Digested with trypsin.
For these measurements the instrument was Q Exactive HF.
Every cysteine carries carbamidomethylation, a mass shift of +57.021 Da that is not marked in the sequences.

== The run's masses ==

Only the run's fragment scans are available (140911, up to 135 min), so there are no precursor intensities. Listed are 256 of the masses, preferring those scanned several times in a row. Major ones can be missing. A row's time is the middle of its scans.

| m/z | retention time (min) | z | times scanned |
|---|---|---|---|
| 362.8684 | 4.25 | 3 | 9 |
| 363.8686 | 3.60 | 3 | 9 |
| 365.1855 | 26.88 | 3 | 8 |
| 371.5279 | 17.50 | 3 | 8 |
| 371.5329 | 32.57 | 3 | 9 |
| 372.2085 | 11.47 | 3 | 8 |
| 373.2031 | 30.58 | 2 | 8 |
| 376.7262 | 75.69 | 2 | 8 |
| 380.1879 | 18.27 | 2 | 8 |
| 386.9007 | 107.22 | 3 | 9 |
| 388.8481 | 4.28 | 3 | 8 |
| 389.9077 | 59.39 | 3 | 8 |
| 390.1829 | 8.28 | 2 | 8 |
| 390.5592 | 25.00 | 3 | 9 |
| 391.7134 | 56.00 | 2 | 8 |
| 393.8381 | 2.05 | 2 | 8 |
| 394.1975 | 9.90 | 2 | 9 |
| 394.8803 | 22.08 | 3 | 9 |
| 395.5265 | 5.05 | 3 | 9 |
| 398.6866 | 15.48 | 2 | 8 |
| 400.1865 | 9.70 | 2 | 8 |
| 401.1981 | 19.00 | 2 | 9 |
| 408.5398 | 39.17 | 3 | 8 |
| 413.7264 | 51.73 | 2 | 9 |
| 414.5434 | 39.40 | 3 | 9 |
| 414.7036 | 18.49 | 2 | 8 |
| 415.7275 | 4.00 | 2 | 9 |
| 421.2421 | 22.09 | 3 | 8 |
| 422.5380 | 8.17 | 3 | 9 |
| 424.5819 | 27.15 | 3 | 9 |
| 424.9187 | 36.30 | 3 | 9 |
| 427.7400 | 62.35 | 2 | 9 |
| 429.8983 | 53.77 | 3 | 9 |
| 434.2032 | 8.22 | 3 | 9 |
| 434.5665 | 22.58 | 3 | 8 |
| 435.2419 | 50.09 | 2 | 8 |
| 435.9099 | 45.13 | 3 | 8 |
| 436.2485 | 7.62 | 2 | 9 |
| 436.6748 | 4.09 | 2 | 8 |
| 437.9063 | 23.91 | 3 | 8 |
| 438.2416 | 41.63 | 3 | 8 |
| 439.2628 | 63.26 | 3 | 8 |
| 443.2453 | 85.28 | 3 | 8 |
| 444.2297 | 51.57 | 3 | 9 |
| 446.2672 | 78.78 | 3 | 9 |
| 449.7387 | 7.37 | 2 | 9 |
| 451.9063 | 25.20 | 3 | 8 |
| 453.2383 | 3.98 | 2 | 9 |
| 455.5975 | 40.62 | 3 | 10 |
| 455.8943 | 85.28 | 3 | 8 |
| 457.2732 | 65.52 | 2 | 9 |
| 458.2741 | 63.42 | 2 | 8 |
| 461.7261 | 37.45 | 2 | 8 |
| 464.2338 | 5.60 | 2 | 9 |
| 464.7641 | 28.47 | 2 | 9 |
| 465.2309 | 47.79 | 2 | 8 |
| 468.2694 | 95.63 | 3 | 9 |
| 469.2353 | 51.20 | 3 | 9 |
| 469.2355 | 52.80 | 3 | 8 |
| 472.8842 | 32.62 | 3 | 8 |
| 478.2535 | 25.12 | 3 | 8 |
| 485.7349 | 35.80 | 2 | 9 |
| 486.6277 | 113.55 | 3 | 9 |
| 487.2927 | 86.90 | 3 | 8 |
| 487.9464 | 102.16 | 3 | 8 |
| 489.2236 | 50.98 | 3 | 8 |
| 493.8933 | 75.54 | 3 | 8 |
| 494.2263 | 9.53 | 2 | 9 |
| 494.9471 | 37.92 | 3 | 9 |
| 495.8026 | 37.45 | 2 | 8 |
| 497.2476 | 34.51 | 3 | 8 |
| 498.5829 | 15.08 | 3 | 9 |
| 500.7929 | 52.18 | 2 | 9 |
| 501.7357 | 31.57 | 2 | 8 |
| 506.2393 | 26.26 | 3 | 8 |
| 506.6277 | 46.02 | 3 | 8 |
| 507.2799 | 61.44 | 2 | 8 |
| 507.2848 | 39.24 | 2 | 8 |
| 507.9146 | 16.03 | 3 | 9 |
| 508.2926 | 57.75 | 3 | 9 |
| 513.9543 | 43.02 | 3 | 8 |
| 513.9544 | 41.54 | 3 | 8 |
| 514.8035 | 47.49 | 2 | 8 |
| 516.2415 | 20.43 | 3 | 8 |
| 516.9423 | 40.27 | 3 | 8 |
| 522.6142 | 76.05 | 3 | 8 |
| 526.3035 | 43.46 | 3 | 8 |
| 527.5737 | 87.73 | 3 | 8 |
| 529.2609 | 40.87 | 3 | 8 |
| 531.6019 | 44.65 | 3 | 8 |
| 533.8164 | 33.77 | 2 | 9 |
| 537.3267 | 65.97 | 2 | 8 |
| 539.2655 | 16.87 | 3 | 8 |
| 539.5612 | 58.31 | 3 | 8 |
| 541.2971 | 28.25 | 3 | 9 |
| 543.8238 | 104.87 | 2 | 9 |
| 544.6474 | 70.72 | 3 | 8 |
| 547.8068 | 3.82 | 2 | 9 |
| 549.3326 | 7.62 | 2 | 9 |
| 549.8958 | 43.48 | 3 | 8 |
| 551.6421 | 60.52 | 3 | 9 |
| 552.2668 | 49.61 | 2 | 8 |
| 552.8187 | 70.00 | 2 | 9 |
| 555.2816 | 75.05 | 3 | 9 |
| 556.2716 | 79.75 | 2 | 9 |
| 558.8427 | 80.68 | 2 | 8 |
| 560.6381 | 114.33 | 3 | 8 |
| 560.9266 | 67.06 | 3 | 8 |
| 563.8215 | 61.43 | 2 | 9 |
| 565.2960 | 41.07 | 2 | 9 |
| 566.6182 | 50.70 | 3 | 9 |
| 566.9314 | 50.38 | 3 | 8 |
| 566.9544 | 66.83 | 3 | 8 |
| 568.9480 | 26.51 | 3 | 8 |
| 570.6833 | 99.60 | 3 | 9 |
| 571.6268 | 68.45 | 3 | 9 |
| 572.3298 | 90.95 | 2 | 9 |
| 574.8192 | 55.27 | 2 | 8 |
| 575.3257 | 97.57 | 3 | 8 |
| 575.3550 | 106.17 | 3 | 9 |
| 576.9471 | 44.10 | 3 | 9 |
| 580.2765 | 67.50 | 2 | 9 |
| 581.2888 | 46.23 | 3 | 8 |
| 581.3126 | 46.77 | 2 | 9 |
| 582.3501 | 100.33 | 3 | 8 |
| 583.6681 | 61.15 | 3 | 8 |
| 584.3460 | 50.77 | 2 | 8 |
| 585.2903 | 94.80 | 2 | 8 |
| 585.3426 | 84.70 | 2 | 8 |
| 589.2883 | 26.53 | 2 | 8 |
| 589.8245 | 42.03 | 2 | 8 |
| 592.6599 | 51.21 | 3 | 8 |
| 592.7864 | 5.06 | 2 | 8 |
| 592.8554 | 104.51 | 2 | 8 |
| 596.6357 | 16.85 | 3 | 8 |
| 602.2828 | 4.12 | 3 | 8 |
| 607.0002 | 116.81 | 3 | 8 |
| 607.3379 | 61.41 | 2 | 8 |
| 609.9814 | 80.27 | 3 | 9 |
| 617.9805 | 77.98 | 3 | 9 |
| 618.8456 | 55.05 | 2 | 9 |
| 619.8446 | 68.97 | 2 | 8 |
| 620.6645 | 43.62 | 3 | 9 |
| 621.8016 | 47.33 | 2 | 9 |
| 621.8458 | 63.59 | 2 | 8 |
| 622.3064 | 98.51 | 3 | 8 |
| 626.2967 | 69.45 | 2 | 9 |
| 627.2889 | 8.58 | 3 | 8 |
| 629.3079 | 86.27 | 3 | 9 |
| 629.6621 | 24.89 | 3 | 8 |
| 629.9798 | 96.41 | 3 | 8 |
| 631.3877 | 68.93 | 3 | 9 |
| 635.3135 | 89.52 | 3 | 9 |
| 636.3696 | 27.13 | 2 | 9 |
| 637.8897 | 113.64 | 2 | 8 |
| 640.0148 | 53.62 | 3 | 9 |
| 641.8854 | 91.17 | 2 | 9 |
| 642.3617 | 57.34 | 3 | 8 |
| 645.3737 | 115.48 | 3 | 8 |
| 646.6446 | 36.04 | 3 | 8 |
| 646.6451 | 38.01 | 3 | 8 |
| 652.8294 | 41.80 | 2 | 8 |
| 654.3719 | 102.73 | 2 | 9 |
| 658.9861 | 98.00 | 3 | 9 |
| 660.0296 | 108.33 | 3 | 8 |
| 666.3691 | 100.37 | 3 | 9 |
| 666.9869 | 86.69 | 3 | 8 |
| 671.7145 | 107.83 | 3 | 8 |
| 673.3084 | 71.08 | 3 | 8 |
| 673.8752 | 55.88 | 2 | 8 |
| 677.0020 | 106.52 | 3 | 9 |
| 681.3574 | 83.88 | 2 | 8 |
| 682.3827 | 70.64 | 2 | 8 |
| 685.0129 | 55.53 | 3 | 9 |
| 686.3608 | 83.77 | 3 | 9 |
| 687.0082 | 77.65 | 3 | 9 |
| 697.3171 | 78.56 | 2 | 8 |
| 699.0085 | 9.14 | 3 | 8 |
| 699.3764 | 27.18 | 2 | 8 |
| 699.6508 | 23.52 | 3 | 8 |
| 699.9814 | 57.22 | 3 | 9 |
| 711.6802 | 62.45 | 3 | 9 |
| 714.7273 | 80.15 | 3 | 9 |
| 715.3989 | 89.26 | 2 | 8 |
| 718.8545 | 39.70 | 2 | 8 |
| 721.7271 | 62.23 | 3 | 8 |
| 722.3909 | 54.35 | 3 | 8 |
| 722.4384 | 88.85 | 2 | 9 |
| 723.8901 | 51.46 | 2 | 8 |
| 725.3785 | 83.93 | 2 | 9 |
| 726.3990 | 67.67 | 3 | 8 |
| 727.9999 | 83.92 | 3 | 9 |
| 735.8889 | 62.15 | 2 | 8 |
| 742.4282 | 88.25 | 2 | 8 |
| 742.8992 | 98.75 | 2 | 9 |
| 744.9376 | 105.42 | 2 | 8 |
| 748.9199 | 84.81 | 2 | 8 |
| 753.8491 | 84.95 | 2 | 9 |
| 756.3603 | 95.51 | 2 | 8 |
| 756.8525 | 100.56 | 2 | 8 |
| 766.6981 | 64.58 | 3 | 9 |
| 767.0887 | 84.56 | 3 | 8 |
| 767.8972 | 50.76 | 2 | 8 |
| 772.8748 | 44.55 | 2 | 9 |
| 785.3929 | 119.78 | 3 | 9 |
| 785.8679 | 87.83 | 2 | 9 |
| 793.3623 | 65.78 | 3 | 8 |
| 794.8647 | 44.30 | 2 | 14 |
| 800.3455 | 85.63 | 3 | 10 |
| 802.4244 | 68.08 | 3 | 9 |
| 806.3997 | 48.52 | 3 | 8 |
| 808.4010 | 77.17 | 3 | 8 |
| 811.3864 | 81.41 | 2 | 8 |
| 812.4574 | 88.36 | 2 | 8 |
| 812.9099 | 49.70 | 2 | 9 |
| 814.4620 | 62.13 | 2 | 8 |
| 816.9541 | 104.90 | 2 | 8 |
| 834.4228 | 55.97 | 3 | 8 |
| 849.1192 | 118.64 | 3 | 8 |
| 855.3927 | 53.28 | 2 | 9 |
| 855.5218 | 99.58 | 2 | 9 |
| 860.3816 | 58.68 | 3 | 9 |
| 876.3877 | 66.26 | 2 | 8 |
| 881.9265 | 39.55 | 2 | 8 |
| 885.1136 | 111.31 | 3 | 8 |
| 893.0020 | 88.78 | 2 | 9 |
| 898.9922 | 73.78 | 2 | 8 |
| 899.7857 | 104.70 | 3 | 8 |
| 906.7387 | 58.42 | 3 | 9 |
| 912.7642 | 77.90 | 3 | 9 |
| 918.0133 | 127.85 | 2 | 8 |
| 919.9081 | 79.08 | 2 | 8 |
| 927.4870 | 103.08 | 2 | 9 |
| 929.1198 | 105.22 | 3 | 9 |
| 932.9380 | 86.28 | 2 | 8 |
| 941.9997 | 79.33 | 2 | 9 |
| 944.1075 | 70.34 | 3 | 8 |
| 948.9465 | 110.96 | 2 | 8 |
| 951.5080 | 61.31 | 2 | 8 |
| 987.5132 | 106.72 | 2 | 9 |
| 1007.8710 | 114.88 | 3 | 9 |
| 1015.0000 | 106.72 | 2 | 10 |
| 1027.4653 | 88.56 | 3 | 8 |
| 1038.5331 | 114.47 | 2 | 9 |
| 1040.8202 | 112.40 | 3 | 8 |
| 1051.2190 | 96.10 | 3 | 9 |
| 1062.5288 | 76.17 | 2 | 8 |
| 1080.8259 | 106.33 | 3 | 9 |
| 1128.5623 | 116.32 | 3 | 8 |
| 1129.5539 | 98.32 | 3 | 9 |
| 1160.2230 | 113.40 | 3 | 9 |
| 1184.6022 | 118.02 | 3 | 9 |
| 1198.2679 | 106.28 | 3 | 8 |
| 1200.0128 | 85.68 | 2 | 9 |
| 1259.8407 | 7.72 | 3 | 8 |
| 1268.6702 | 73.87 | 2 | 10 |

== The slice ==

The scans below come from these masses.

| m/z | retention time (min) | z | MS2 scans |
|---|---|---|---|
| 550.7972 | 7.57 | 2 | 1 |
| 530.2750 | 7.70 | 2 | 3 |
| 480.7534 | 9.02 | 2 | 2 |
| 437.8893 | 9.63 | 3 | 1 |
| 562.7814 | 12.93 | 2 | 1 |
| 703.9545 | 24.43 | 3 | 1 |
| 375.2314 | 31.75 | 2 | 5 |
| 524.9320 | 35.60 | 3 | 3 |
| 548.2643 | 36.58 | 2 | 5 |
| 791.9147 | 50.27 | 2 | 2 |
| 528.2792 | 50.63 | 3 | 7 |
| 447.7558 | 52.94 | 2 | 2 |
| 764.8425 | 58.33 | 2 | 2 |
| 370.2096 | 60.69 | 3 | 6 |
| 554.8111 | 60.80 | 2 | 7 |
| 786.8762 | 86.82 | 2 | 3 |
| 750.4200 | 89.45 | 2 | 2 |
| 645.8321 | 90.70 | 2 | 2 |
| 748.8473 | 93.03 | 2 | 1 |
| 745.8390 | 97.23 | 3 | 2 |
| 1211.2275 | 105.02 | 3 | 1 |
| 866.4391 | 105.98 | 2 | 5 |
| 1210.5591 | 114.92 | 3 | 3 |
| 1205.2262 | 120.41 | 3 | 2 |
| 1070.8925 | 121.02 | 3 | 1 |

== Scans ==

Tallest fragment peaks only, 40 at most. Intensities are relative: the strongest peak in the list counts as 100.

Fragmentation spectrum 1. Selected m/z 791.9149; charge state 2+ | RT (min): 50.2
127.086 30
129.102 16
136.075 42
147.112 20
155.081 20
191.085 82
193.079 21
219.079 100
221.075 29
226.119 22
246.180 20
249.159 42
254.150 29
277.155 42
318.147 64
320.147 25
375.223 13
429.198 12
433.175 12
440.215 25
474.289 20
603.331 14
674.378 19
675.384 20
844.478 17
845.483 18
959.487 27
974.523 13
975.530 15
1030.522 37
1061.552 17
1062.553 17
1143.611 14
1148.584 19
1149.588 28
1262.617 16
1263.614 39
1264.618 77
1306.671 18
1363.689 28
Match: YIYLAGLQDRNEK 0.90
Assignments: y1-H2O 129.102 | Y immonium 136.075 | y1 147.112 | a2 249.159 | b2 277.155 | b3 440.215 | y8 959.487 | y9 1030.522 | y10 1143.611 | y11 1306.671

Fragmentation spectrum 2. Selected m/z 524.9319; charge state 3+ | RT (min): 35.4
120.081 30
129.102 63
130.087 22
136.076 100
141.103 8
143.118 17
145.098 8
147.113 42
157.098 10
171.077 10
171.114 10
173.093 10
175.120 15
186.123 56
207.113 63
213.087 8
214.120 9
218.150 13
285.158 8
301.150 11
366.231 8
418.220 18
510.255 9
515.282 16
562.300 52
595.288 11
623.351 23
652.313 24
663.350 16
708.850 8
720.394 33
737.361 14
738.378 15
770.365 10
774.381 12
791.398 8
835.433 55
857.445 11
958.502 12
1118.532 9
Match: VGLNACTHPIEYAK 0.99
Assignments: a2 129.102 | y1-NH3 130.087 | Y immonium 136.076 | internal-GL-CO 143.118 | y1 147.113 | b2 157.098 | internal-GL 171.114 | y2 218.150 | internal-GLN 285.158 | y4 510.255 | y10²⁺ 595.288 | y11²⁺ 652.313 | y12²⁺ 708.850 | y6 720.394 | y13²⁺ 737.361 | y7 857.445 | y8 958.502 | y9 1118.532

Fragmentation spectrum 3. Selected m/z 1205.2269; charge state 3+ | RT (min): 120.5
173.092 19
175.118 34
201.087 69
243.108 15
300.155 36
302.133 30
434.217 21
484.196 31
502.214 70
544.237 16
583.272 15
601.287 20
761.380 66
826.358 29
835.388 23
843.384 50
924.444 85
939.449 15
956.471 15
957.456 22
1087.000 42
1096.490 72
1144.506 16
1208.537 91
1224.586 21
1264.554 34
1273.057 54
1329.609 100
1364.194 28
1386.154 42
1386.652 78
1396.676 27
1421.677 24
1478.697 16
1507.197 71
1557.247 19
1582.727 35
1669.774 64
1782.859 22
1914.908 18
Match: AEVSDVGNAILEGADCVMLSGETAKGDYPMVCVR 0.99
Assignments: a2 173.092 | y1 175.118 | b2 201.087 | internal-GNA 243.108 | b3 300.155 | internal-VSD 302.133 | y3 434.217 | b5-H2O 484.196 | b5 502.214 | b6-H2O 583.272 | b6 601.287 | y6 761.380 | b9-NH3 826.358 | y15²⁺ 835.388 | b9 843.384 | y7 924.444 | b10-NH3 939.449 | b10 956.471 | y17²⁺ 957.456 | y19²⁺ 1087.000 | y9 1096.490 | y20²⁺ 1144.506 | y22²⁺ 1208.537 | y10 1224.586 | y23-NH3²⁺ 1264.554 | y23²⁺ 1273.057 | y24²⁺ 1329.609 | y25²⁺ 1386.154 | y25²⁺ iso1 1386.652 | y12 1396.676 | y26²⁺ 1421.677 | y27²⁺ 1478.697 | y28²⁺ 1507.197 | y14 1582.727 | y15 1669.774 | y16 1782.859

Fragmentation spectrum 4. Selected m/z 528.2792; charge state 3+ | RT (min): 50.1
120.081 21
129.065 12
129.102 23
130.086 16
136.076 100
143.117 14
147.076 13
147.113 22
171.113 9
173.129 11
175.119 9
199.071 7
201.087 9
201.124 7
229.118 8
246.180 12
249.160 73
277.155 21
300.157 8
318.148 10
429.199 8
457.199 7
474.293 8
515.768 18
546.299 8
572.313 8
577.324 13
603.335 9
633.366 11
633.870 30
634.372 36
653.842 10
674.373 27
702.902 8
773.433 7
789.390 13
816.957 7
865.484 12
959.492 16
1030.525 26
The same neutral mass as scan 1, at another charge and at about the same time. Recurring here: scan 1's b2, y1, y8 and y9.
Match: YIYLAGLQDRNEK 0.99
Assignments: internal-AG 129.065 | y1-H2O 129.102 | y1-NH3 130.086 | Y immonium 136.076 | internal-GL-CO 143.117 | y1 147.113 | internal-GL 171.113 | a2 249.160 | b2 277.155 | y9²⁺ 515.768 | y4 546.299 | y10²⁺ 572.313 | y11²⁺ 653.842 | y6 789.390 | y8 959.492 | y9 1030.525

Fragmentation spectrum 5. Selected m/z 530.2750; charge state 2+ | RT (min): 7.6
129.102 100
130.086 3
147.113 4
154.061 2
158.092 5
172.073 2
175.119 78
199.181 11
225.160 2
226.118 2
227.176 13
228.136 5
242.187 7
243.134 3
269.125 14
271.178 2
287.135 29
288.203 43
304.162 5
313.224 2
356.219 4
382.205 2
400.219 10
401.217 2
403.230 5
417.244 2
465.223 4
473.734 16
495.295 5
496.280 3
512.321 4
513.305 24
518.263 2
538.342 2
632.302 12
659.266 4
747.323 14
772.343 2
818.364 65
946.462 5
Match: LKADNDDLR 0.99
Assignments: y1-NH3 158.092 | y1 175.119 | b2-NH3 225.160 | b2 242.187 | y2-NH3 271.178 | y2 288.203 | b3 313.224 | y3 403.230 | y8-NH3²⁺ 465.223 | y8²⁺ 473.734 | y4 518.263 | y5 632.302 | y6 747.323 | b7 772.343 | y7 818.364 | y8 946.462

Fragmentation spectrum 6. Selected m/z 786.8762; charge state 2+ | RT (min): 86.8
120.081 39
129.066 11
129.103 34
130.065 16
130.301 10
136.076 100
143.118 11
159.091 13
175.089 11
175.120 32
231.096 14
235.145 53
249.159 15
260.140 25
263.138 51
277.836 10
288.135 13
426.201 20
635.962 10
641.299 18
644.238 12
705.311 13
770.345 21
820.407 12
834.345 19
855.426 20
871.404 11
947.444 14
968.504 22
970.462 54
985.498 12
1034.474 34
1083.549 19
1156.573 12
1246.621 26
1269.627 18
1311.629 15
Match: VYYLSLEYYM[+15.9949]GR 0.85
Assignments: Y immonium 136.076 | y1 175.120 | a2 235.145 | b2 263.138 | b3 426.201 | y5 705.311 | y6-CH4SO 770.345 | y6 834.345 | y7 947.444 | y8-CH4SO 970.462 | y8 1034.474 | y9-CH4SO 1083.549 | y10-CH4SO 1246.621

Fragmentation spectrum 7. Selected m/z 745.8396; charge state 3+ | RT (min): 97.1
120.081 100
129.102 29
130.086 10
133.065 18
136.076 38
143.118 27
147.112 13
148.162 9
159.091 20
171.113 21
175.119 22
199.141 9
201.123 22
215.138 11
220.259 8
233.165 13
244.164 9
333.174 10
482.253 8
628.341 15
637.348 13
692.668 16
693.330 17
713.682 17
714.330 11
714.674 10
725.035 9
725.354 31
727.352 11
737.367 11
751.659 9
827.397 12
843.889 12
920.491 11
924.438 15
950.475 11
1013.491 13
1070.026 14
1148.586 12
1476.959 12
Match: no reliable match

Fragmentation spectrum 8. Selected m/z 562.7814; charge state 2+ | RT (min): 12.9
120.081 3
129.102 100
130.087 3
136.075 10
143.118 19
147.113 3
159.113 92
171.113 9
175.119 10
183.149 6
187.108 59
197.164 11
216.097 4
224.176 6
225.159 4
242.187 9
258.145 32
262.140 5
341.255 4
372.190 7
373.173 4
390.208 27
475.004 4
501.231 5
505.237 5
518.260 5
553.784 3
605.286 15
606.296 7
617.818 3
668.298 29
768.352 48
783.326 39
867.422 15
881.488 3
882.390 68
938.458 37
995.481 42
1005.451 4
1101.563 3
Match: SVAVYSQQDK 0.99
Assignments: y1-H2O 129.102 | y1-NH3 130.087 | Y immonium 136.075 | internal-VA-CO 143.118 | y1 147.113 | a2 159.113 | internal-VA 171.113 | b2 187.108 | internal-SQ 216.097 | b3 258.145 | y2 262.140 | y3-H2O 372.190 | y3-NH3 373.173 | y4-NH3 501.231 | y4 518.260 | y5 605.286 | y6 768.352 | y7 867.422 | y8 938.458
Another precursor seems to contribute: KLVDYDSQR (2+, m/z 562.29): y1 175.119 | b2 242.187 | b3 341.255 | y3 390.208 | y4 505.237 | y5 668.298 | y6 783.326 | y7 882.390 | y8 995.481

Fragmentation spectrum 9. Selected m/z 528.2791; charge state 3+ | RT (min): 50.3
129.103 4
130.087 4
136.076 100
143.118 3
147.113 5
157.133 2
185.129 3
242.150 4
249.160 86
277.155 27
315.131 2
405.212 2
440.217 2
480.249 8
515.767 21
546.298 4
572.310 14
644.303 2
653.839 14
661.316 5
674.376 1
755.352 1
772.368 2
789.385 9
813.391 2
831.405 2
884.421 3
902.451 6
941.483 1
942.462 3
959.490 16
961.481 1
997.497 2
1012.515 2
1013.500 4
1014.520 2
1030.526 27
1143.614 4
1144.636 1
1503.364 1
Same neutral mass as scan 1, in a different charge state and at about the same time. Recurring here: that scan's b2, b3, y1, y8, y9 and y10.
Match: YIYLAGLQDRNEK 0.99
Assignments: y1-H2O 129.103 | y1-NH3 130.087 | Y immonium 136.076 | y1 147.113 | internal-LA-CO 157.133 | internal-LA 185.129 | internal-LQ 242.150 | a2 249.160 | b2 277.155 | internal-YLAG 405.212 | b3 440.217 | y8²⁺ 480.249 | y9²⁺ 515.767 | y4 546.298 | y10²⁺ 572.310 | y5-NH3 644.303 | y11²⁺ 653.839 | y6 789.385 | y8-H2O 941.483 | y8-NH3 942.462 | y8 959.490 | y9-H2O 1012.515 | y9-NH3 1013.500 | y9 1030.526 | y10 1143.614

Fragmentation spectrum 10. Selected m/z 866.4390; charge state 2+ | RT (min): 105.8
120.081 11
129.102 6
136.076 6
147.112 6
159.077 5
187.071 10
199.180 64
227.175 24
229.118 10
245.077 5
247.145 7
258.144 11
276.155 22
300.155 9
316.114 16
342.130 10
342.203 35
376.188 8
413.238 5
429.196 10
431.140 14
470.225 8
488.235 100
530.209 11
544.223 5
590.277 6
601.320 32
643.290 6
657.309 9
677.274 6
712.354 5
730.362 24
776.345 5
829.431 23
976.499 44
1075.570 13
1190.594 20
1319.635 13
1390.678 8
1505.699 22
Match: LLDAEDVFVELPDEK 0.99
Assignments: F immonium 120.081 | y1-H2O 129.102 | y1 147.112 | internal-DA-CO 159.077 | internal-DA 187.071 | a2 199.180 | b2 227.175 | internal-LD 229.118 | internal-ED 245.077 | internal-VF 247.145 | y2-H2O 258.144 | y2 276.155 | internal-LDA 300.155 | internal-DAE 316.114 | internal-PDE 342.130 | b3 342.203 | internal-FVE 376.188 | b4 413.238 | internal-LDAE 429.196 | internal-DAED 431.140 | y4-H2O 470.225 | y4 488.235 | y5 601.320 | b6 657.309 | y6-H2O 712.354 | y6 730.362 | y7 829.431 | y8 976.499 | y9 1075.570 | y10 1190.594 | y11 1319.635 | y12 1390.678 | y13 1505.699

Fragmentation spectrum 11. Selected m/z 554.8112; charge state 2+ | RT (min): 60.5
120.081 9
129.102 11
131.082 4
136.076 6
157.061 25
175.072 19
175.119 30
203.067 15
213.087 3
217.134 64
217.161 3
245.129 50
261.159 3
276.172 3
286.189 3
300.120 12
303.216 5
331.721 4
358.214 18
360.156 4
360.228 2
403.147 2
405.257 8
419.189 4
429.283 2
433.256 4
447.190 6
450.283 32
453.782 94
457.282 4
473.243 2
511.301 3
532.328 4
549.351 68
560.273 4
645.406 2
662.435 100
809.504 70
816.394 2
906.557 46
Match: SDPFLVFKR 0.99
Assignments: F immonium 120.081 | a2 175.072 | y1 175.119 | b2 203.067 | internal-DP 213.087 | internal-PF-CO 217.134 | internal-PF 245.129 | internal-FL 261.159 | internal-FK 276.172 | y2-NH3 286.189 | b3 300.120 | y2 303.216 | y5²⁺ 331.721 | internal-PFL 358.214 | internal-DPF 360.156 | internal-FLV 360.228 | y6²⁺ 405.257 | y3-NH3 433.256 | b4 447.190 | y3 450.283 | y7²⁺ 453.782 | internal-PFLV 457.282 | internal-DPFL 473.243 | y4-NH3 532.328 | y4 549.351 | b5 560.273 | y5-NH3 645.406 | y5 662.435 | y6 809.504 | y7 906.557

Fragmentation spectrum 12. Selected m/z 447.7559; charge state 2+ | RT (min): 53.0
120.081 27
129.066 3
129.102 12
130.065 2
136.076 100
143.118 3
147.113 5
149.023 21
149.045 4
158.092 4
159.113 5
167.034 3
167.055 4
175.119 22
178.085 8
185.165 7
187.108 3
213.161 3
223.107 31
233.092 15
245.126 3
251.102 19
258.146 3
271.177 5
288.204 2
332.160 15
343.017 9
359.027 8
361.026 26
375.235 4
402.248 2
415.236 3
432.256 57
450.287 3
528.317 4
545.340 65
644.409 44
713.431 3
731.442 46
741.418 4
Match: YSVLGSLR 0.99
Assignments: Y immonium 136.076 | y1-NH3 158.092 | internal-SV-CO 159.113 | y1 175.119 | internal-VL-CO 185.165 | internal-SV 187.108 | internal-VL 213.161 | a2 223.107 | b2-H2O 233.092 | b2 251.102 | internal-LGS 258.146 | y2-NH3 271.177 | y2 288.204 | b3-H2O 332.160 | y3 375.235 | y4 432.256 | y5-NH3 528.317 | y5 545.340 | y6 644.409 | y7-H2O 713.431 | y7 731.442

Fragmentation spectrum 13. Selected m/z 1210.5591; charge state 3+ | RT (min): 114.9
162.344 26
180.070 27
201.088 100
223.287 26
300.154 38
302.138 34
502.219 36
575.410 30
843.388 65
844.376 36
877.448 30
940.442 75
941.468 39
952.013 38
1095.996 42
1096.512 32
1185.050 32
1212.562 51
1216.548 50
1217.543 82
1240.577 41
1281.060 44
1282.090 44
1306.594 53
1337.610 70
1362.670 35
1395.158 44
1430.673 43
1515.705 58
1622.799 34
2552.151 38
Relative to scan 3, the neutral mass is about 16.00 Da heavier. The peaks in common include scan 3's b2, b3, b5 and b9. Shifted by that mass, divided by the ion's charge: that scan's y7 to 940.442, y10 to 1240.577, y22²⁺ to 1216.548, y23²⁺ to 1281.060, y24²⁺ to 1337.610.
Match: AEVSDVGNAILEGADCVMLSGETAKGDYPM[+15.9949]VCVR 0.85
Assignments: b2 201.088 | b3 300.154 | internal-VSD 302.138 | b5 502.219 | b9 843.388 | y7 940.442 | y22²⁺ 1216.548 | y10 1240.577 | y23²⁺ 1281.060 | y24²⁺ 1337.610

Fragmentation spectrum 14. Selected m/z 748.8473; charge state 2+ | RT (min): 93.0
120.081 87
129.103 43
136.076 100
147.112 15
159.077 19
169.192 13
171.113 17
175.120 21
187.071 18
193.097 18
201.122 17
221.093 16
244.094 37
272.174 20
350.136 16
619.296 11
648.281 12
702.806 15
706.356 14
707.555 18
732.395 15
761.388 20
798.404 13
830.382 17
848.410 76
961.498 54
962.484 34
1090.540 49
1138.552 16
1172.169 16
Match: DAGYEISLNMMPR 0.99
Assignments: Y immonium 136.076 | a2 159.077 | y1 175.120 | b2 187.071 | internal-GY-CO 193.097 | internal-GY 221.093 | b3 244.094 | y2 272.174 | internal-GYE 350.136 | y6 761.388 | y7 848.410 | y8 961.498 | y9 1090.540

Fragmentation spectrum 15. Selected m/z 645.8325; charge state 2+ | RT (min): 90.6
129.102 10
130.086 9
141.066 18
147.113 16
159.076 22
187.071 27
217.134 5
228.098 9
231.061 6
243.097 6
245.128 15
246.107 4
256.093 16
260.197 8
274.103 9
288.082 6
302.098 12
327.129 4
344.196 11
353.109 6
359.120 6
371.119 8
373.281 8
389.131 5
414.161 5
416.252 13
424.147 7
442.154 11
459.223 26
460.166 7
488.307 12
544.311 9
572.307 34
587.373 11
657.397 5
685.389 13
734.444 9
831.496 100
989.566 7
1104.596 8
Match: ADDGTPFVDLIK 0.99
Assignments: y1-H2O 129.102 | y1-NH3 130.086 | y1 147.113 | a2 159.076 | b2 187.071 | internal-PF-CO 217.134 | internal-DD 231.061 | internal-PF 245.128 | y2 260.197 | a3 274.103 | internal-DDG 288.082 | b3 302.098 | internal-PFV 344.196 | b4 359.120 | y3 373.281 | internal-DDGT 389.131 | y7²⁺ 416.252 | b5-H2O 442.154 | internal-PFVD 459.223 | b5 460.166 | y4 488.307 | internal-PFVDL 572.307 | y5 587.373 | internal-PFVDLI 685.389 | y6 734.444 | y7 831.496 | y9 989.566 | y10 1104.596

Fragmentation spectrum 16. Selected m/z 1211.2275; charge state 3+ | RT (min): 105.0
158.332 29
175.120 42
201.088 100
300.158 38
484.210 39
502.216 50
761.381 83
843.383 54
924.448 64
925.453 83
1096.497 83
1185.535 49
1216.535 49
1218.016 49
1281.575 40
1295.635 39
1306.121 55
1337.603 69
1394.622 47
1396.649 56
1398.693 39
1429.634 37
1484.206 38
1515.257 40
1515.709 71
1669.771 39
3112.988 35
Match: AEVSDVGNAILEGADCVM[+15.9949]LSGETAKGDYPMVCVR selected as M+2 0.90
Assignments: y1 175.120 | b2 201.088 | b3 300.158 | b5-H2O 484.210 | b5 502.216 | y6 761.381 | b9 843.383 | y7 924.448 | y7 iso1 925.453 | y9 1096.497 | y22²⁺ 1216.535 | y11 1295.635 | y24²⁺ 1337.603 | y12 1396.649 | y15 1669.771

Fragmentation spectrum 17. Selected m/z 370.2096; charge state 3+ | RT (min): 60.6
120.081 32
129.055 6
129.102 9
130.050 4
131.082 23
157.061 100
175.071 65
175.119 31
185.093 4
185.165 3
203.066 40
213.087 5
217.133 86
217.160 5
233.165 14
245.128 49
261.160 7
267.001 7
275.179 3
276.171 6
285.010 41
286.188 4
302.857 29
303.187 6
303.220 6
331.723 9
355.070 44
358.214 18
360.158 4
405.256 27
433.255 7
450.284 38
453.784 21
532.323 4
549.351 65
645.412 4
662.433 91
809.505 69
Same neutral mass as scan 11, in a different charge state and at about the same time. Recurring here: scan 11's y2, y3, y4, y5, y5²⁺, y6, y6²⁺ and y7²⁺.
Match: SDPFLVFKR 0.99
Assignments: F immonium 120.081 | a2 175.071 | y1 175.119 | internal-DP-CO 185.093 | b2 203.066 | internal-DP 213.087 | y3-NH3²⁺ 217.133 | internal-FL-CO 233.165 | internal-PF 245.128 | internal-FL 261.160 | y4²⁺ 275.179 | internal-FK 276.171 | y2-NH3 286.188 | y7³⁺ 302.857 | y2 303.220 | y5²⁺ 331.723 | internal-PFL 358.214 | internal-DPF 360.158 | y6²⁺ 405.256 | y3-NH3 433.255 | y3 450.284 | y7²⁺ 453.784 | y4-NH3 532.323 | y4 549.351 | y5-NH3 645.412 | y5 662.433 | y6 809.505

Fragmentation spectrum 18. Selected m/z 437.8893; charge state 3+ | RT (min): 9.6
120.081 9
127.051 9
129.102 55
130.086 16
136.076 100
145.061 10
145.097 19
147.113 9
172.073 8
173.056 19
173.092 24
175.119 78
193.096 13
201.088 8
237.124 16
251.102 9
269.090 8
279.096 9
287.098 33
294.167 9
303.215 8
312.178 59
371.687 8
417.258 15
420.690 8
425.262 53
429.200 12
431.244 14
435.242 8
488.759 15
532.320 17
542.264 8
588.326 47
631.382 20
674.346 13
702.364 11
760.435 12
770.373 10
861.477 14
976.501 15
Match: ATYDTEVQTKR 0.99
Assignments: Y immonium 136.076 | a2 145.097 | b2 173.092 | y1 175.119 | internal-YD-CO 251.102 | internal-YD 279.096 | y2 303.215 | y7²⁺ 431.244 | y8²⁺ 488.759 | y4 532.320 | y5 631.382 | y6 760.435 | y7 861.477 | y8 976.501

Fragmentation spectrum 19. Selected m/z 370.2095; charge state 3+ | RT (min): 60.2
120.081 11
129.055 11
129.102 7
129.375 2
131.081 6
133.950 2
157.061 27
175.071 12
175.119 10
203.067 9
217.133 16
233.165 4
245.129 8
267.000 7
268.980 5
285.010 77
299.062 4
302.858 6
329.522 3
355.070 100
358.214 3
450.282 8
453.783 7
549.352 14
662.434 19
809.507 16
The same precursor as scan 17 and at about the same time. The peaks in common include that scan's b2, y1, y3, y4, y5, y6, y7²⁺ and y7³⁺.
Match: SDPFLVFKR 0.99
Assignments: F immonium 120.081 | a2 175.071 | y1 175.119 | b2 203.067 | y3-NH3²⁺ 217.133 | y7³⁺ 302.858 | internal-PFL 358.214 | y3 450.282 | y7²⁺ 453.783 | y4 549.352 | y5 662.434 | y6 809.507

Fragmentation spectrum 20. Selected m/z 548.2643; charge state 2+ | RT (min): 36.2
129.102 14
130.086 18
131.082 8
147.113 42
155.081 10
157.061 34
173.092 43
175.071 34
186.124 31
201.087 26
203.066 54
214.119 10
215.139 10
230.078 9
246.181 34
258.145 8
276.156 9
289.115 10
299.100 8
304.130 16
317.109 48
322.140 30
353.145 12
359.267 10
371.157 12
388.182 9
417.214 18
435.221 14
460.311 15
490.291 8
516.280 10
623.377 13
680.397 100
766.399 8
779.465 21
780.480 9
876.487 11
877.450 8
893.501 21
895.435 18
Match: AEEEFTIEK 0.99
Assignments: y1-H2O 129.102 | y1-NH3 130.086 | y1 147.113 | a2 173.092 | b2 201.087 | y2-H2O 258.145 | y2 276.156 | y4 490.291 | y6 766.399 | y7 895.435

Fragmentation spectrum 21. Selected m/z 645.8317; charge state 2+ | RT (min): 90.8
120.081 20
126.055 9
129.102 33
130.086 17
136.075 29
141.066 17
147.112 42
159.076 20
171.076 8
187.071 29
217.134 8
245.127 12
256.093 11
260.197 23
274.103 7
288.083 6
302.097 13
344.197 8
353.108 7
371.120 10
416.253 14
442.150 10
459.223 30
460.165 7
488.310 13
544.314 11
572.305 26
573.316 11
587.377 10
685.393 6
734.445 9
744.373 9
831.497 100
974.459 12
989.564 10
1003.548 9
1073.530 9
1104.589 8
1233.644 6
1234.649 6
Same precursor as scan 15 and at about the same time. The peaks in common include that scan's y2, y4, y5, y6, y7, y7²⁺, y9 and y10.
Match: ADDGTPFVDLIK 0.99
Assignments: F immonium 120.081 | y1-H2O 129.102 | y1-NH3 130.086 | y1 147.112 | a2 159.076 | b2 187.071 | internal-PF-CO 217.134 | internal-PF 245.127 | y2 260.197 | a3 274.103 | internal-DDG 288.083 | b3 302.097 | internal-PFV 344.197 | y7²⁺ 416.253 | b5-H2O 442.150 | internal-PFVD 459.223 | b5 460.165 | y4 488.310 | internal-PFVDL 572.305 | y5 587.377 | internal-PFVDLI 685.393 | y6 734.445 | y7 831.497 | y9 989.564 | y10 1104.589

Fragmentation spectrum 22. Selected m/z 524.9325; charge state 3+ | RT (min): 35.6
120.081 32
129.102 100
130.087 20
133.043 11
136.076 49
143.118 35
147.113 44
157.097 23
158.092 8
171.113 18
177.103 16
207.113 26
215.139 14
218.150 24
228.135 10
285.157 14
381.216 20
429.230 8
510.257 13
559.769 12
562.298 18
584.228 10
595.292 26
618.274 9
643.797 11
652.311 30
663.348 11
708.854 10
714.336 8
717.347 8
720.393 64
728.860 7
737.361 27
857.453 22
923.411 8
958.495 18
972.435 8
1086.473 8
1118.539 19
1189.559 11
The same precursor as scan 2 and at about the same time. Recurring here: that scan's y6, y7, y8, y9, y10²⁺, y11²⁺, y12²⁺ and y13²⁺.
Match: VGLNACTHPIEYAK 0.99
Assignments: a2 129.102 | y1-NH3 130.087 | C(cam) immonium 133.043 | Y immonium 136.076 | internal-GL-CO 143.118 | y1 147.113 | b2 157.097 | internal-GL 171.113 | y2 218.150 | internal-LN 228.135 | internal-GLN 285.157 | y3 381.216 | y7²⁺ 429.230 | y4 510.257 | y9²⁺ 559.769 | y10²⁺ 595.292 | y11-NH3²⁺ 643.797 | y11²⁺ 652.311 | y12²⁺ 708.854 | y6 720.393 | y13²⁺ 737.361 | y7 857.453 | y8 958.495 | y9 1118.539 | y10 1189.559

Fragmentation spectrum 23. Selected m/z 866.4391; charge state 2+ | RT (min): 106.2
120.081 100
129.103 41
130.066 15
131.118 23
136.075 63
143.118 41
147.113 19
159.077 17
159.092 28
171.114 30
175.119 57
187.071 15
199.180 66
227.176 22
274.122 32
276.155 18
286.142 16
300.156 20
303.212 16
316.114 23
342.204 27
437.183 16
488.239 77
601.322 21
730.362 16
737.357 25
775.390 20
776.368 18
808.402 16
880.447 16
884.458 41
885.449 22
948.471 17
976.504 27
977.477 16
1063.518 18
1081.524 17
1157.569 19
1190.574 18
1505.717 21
The same precursor as scan 10 and at about the same time. The peaks in common include that scan's b3, y1, y2, y4, y5, y6, y8 and y13.
Match: LLDAEDVFVELPDEK 0.99
Assignments: F immonium 120.081 | y1-H2O 129.103 | y1 147.113 | internal-DA-CO 159.077 | internal-DA 187.071 | a2 199.180 | b2 227.176 | y2 276.155 | internal-LDA 300.156 | internal-DAE 316.114 | b3 342.204 | y4 488.239 | y5 601.322 | y6 730.362 | b8-H2O 885.449 | y8 976.504 | y13 1505.717

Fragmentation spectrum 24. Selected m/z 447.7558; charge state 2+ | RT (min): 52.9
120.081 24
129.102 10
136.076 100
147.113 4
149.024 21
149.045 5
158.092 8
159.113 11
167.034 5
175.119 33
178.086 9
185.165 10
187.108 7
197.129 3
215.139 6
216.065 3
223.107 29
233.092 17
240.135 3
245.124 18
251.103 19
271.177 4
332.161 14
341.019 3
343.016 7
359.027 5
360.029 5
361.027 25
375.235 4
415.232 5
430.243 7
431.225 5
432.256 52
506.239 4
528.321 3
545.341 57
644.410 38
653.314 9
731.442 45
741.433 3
Same precursor as scan 12 and at about the same time. Shared peaks include that scan's b2, y1, y3, y4, y5, y6 and y7.
Match: YSVLGSLR 0.99
Assignments: Y immonium 136.076 | y1-NH3 158.092 | internal-SV-CO 159.113 | y1 175.119 | internal-SV 187.108 | a2 223.107 | b2-H2O 233.092 | b2 251.103 | y2-NH3 271.177 | b3-H2O 332.161 | y3 375.235 | y4-NH3 415.232 | y4 432.256 | y5 545.341 | y6 644.410 | y7 731.442

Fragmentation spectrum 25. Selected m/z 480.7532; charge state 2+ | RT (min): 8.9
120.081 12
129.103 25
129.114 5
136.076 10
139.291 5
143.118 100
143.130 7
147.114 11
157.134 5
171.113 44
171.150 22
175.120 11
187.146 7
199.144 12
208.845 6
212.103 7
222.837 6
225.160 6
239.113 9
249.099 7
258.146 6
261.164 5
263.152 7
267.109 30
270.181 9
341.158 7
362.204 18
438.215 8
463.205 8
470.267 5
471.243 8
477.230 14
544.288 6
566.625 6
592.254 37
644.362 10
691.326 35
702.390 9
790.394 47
Match: AVVVDDSQK 0.99
Assignments: y1-H2O 129.103 | a2 143.118 | y1 147.114 | b2 171.113 | internal-VV-CO 171.150 | internal-VV 199.144 | y2-NH3 258.146 | b3 270.181 | y3 362.204 | y4 477.230 | y5 592.254 | y6 691.326 | y7 790.394

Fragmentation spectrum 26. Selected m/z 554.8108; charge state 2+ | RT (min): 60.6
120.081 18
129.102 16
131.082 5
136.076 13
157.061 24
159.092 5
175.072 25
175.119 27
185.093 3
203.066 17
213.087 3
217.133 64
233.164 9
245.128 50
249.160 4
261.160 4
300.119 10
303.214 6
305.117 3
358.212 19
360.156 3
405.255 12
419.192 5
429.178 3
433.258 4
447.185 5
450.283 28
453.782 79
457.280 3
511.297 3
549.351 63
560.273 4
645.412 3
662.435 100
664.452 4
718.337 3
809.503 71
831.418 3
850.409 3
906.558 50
The same neutral mass as scan 17, in a different charge state and at about the same time. The peaks in common include scan 17's y1, y2, y3, y4, y5, y6, y6²⁺ and y7²⁺.
Match: SDPFLVFKR 0.99
Assignments: F immonium 120.081 | a2 175.072 | y1 175.119 | internal-DP-CO 185.093 | b2 203.066 | internal-DP 213.087 | internal-PF-CO 217.133 | internal-FL-CO 233.164 | internal-PF 245.128 | internal-FL 261.160 | b3 300.119 | y2 303.214 | internal-PFL 358.212 | internal-DPF 360.156 | y6²⁺ 405.255 | a4 419.192 | b4-H2O 429.178 | y3-NH3 433.258 | b4 447.185 | y3 450.283 | y7²⁺ 453.782 | internal-PFLV 457.280 | y8²⁺ 511.297 | y4 549.351 | b5 560.273 | y5-NH3 645.412 | y5 662.435 | y6 809.503 | y7 906.558

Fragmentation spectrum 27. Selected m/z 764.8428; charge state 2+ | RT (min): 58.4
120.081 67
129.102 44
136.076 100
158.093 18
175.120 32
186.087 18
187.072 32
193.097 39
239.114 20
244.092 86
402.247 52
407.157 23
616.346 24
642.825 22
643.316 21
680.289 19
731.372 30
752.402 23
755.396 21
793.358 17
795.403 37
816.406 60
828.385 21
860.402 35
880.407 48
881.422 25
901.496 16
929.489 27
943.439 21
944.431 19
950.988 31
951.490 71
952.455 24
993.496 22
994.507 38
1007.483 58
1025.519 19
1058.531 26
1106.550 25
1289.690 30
Against scan 14, the neutral mass is about 31.99 Da heavier. The peaks in common include scan 14's b2, b3 and y1. Shifted by that mass: that scan's y7 to 880.407, y8 to 993.496.
Match: DAGYEISLNM[+15.9949]M[+15.9949]PR 0.99
Assignments: Y immonium 136.076 | y1-NH3 158.093 | y1 175.120 | b2 187.072 | b3 244.092 | b4 407.157 | y5 680.289 | y7-CH4SO 816.406 | y7 880.407 | y8-CH4SO 929.489 | y8 993.496 | y9-CH4SO 1058.531

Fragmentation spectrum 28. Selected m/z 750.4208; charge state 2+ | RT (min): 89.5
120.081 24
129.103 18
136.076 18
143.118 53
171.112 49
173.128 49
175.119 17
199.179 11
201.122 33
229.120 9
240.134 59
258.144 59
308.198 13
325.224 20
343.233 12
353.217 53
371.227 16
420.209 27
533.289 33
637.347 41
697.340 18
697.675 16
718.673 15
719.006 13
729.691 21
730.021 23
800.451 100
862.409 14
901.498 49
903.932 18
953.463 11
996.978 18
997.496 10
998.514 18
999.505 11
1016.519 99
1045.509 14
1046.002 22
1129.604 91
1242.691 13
Match: GISIIDTPGILSGEK 0.99
Assignments: y1-H2O 129.103 | a2 143.118 | b2 171.112 | internal-IS-CO 173.128 | internal-IS 201.122 | internal-ID 229.120 | b3-H2O 240.134 | b3 258.144 | a4 343.233 | b4-H2O 353.217 | b4 371.227 | y4 420.209 | y5 533.289 | y8 800.451 | y9 901.498 | y10-H2O 998.514 | y10-NH3 999.505 | y10 1016.519 | y11 1129.604 | y12 1242.691

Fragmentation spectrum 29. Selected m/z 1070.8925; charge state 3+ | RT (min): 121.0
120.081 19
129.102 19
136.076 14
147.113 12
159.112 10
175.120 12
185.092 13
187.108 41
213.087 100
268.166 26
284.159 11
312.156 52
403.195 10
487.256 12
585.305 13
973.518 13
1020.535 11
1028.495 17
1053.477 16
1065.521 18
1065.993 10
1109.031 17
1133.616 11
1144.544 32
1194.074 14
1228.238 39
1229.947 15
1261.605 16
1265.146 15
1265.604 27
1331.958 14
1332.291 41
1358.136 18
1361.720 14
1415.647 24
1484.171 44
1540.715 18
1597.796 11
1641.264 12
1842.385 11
Match: DVDNAYM[+15.9949]IKVELQSKVDLLNQEIEFLK 0.60
Assignments: F immonium 120.081 | y1-H2O 129.102 | Y immonium 136.076 | y1 147.113 | a2 187.108 | y8 1020.535 | y9 1133.616 | y11 1361.720

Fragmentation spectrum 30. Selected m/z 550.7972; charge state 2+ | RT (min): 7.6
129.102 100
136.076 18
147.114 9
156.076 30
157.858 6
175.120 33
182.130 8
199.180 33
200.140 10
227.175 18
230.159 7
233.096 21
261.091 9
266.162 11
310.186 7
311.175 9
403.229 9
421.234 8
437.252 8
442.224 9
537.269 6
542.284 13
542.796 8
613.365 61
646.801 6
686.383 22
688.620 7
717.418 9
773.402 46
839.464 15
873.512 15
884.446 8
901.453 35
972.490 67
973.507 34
Match: KAQCPIVER 0.98
Assignments: y1 175.120 | b2-H2O 182.130 | b2 200.140 | b3-H2O 310.186 | y3 403.229 | y7-H2O²⁺ 442.224 | p-NH3²⁺ 542.284 | y5 613.365 | y6 773.402 | y7 901.453 | y8 972.490

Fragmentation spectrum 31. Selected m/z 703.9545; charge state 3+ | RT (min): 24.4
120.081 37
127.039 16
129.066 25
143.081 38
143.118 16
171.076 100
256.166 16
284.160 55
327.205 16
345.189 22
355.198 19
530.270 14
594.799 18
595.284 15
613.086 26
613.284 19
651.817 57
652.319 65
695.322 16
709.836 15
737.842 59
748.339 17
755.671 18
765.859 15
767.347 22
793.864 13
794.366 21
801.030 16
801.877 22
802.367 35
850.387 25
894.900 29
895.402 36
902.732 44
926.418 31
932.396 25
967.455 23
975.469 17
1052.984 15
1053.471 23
Match: SCDCNGNIDLSRPGNCDR 0.60
Assignments: y10²⁺ 595.284 | y11²⁺ 651.817 | y11²⁺ iso1 652.319 | y14²⁺ 794.366

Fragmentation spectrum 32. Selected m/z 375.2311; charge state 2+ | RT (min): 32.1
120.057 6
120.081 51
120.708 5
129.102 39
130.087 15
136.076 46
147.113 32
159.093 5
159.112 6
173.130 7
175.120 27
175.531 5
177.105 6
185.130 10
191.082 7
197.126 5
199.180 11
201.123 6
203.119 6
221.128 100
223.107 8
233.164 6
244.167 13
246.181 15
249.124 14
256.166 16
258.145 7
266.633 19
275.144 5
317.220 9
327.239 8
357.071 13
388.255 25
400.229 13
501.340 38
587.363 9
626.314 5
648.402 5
Match: TFIAAVK 0.98
Assignments: F immonium 120.081 | y1-H2O 129.102 | y1-NH3 130.087 | y1 147.113 | internal-IA 185.130 | a2 221.128 | y2 246.181 | b2 249.124 | internal-IAA 256.166 | y3 317.220 | y4 388.255 | y5 501.340 | y6 648.402

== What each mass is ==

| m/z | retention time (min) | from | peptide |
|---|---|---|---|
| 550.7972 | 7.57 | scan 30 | KAQCPIVER |
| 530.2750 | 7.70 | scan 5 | LKADNDDLR |
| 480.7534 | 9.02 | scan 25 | AVVVDDSQK |
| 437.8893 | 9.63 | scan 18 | ATYDTEVQTKR |
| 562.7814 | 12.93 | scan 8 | SVAVYSQQDK |
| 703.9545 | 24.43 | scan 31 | SCDCNGNIDLSRPGNCDR (uncertain) |
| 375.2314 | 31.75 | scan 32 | TFIAAVK |
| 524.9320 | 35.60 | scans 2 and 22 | VGLNACTHPIEYAK |
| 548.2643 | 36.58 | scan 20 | AEEEFTIEK |
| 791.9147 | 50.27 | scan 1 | YIYLAGLQDRNEK |
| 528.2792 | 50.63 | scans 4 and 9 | YIYLAGLQDRNEK |
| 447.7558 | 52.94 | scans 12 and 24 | YSVLGSLR |
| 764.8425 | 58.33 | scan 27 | DAGYEISLNM[+15.9949]M[+15.9949]PR |
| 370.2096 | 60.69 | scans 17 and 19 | SDPFLVFKR |
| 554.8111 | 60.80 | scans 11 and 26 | SDPFLVFKR |
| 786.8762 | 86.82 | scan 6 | VYYLSLEYYM[+15.9949]GR |
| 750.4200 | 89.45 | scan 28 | GISIIDTPGILSGEK |
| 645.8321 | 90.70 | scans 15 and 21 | ADDGTPFVDLIK |
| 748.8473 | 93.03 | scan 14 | DAGYEISLNMMPR |
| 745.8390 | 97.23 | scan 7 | unknown |
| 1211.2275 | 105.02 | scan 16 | AEVSDVGNAILEGADCVM[+15.9949]LSGETAKGDYPMVCVR selected as M+2 |
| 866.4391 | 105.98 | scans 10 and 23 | LLDAEDVFVELPDEK |
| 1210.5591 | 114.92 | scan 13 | AEVSDVGNAILEGADCVMLSGETAKGDYPM[+15.9949]VCVR |
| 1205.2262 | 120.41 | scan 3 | AEVSDVGNAILEGADCVMLSGETAKGDYPMVCVR |
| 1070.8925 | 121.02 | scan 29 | DVDNAYM[+15.9949]IKVELQSKVDLLNQEIEFLK (uncertain) |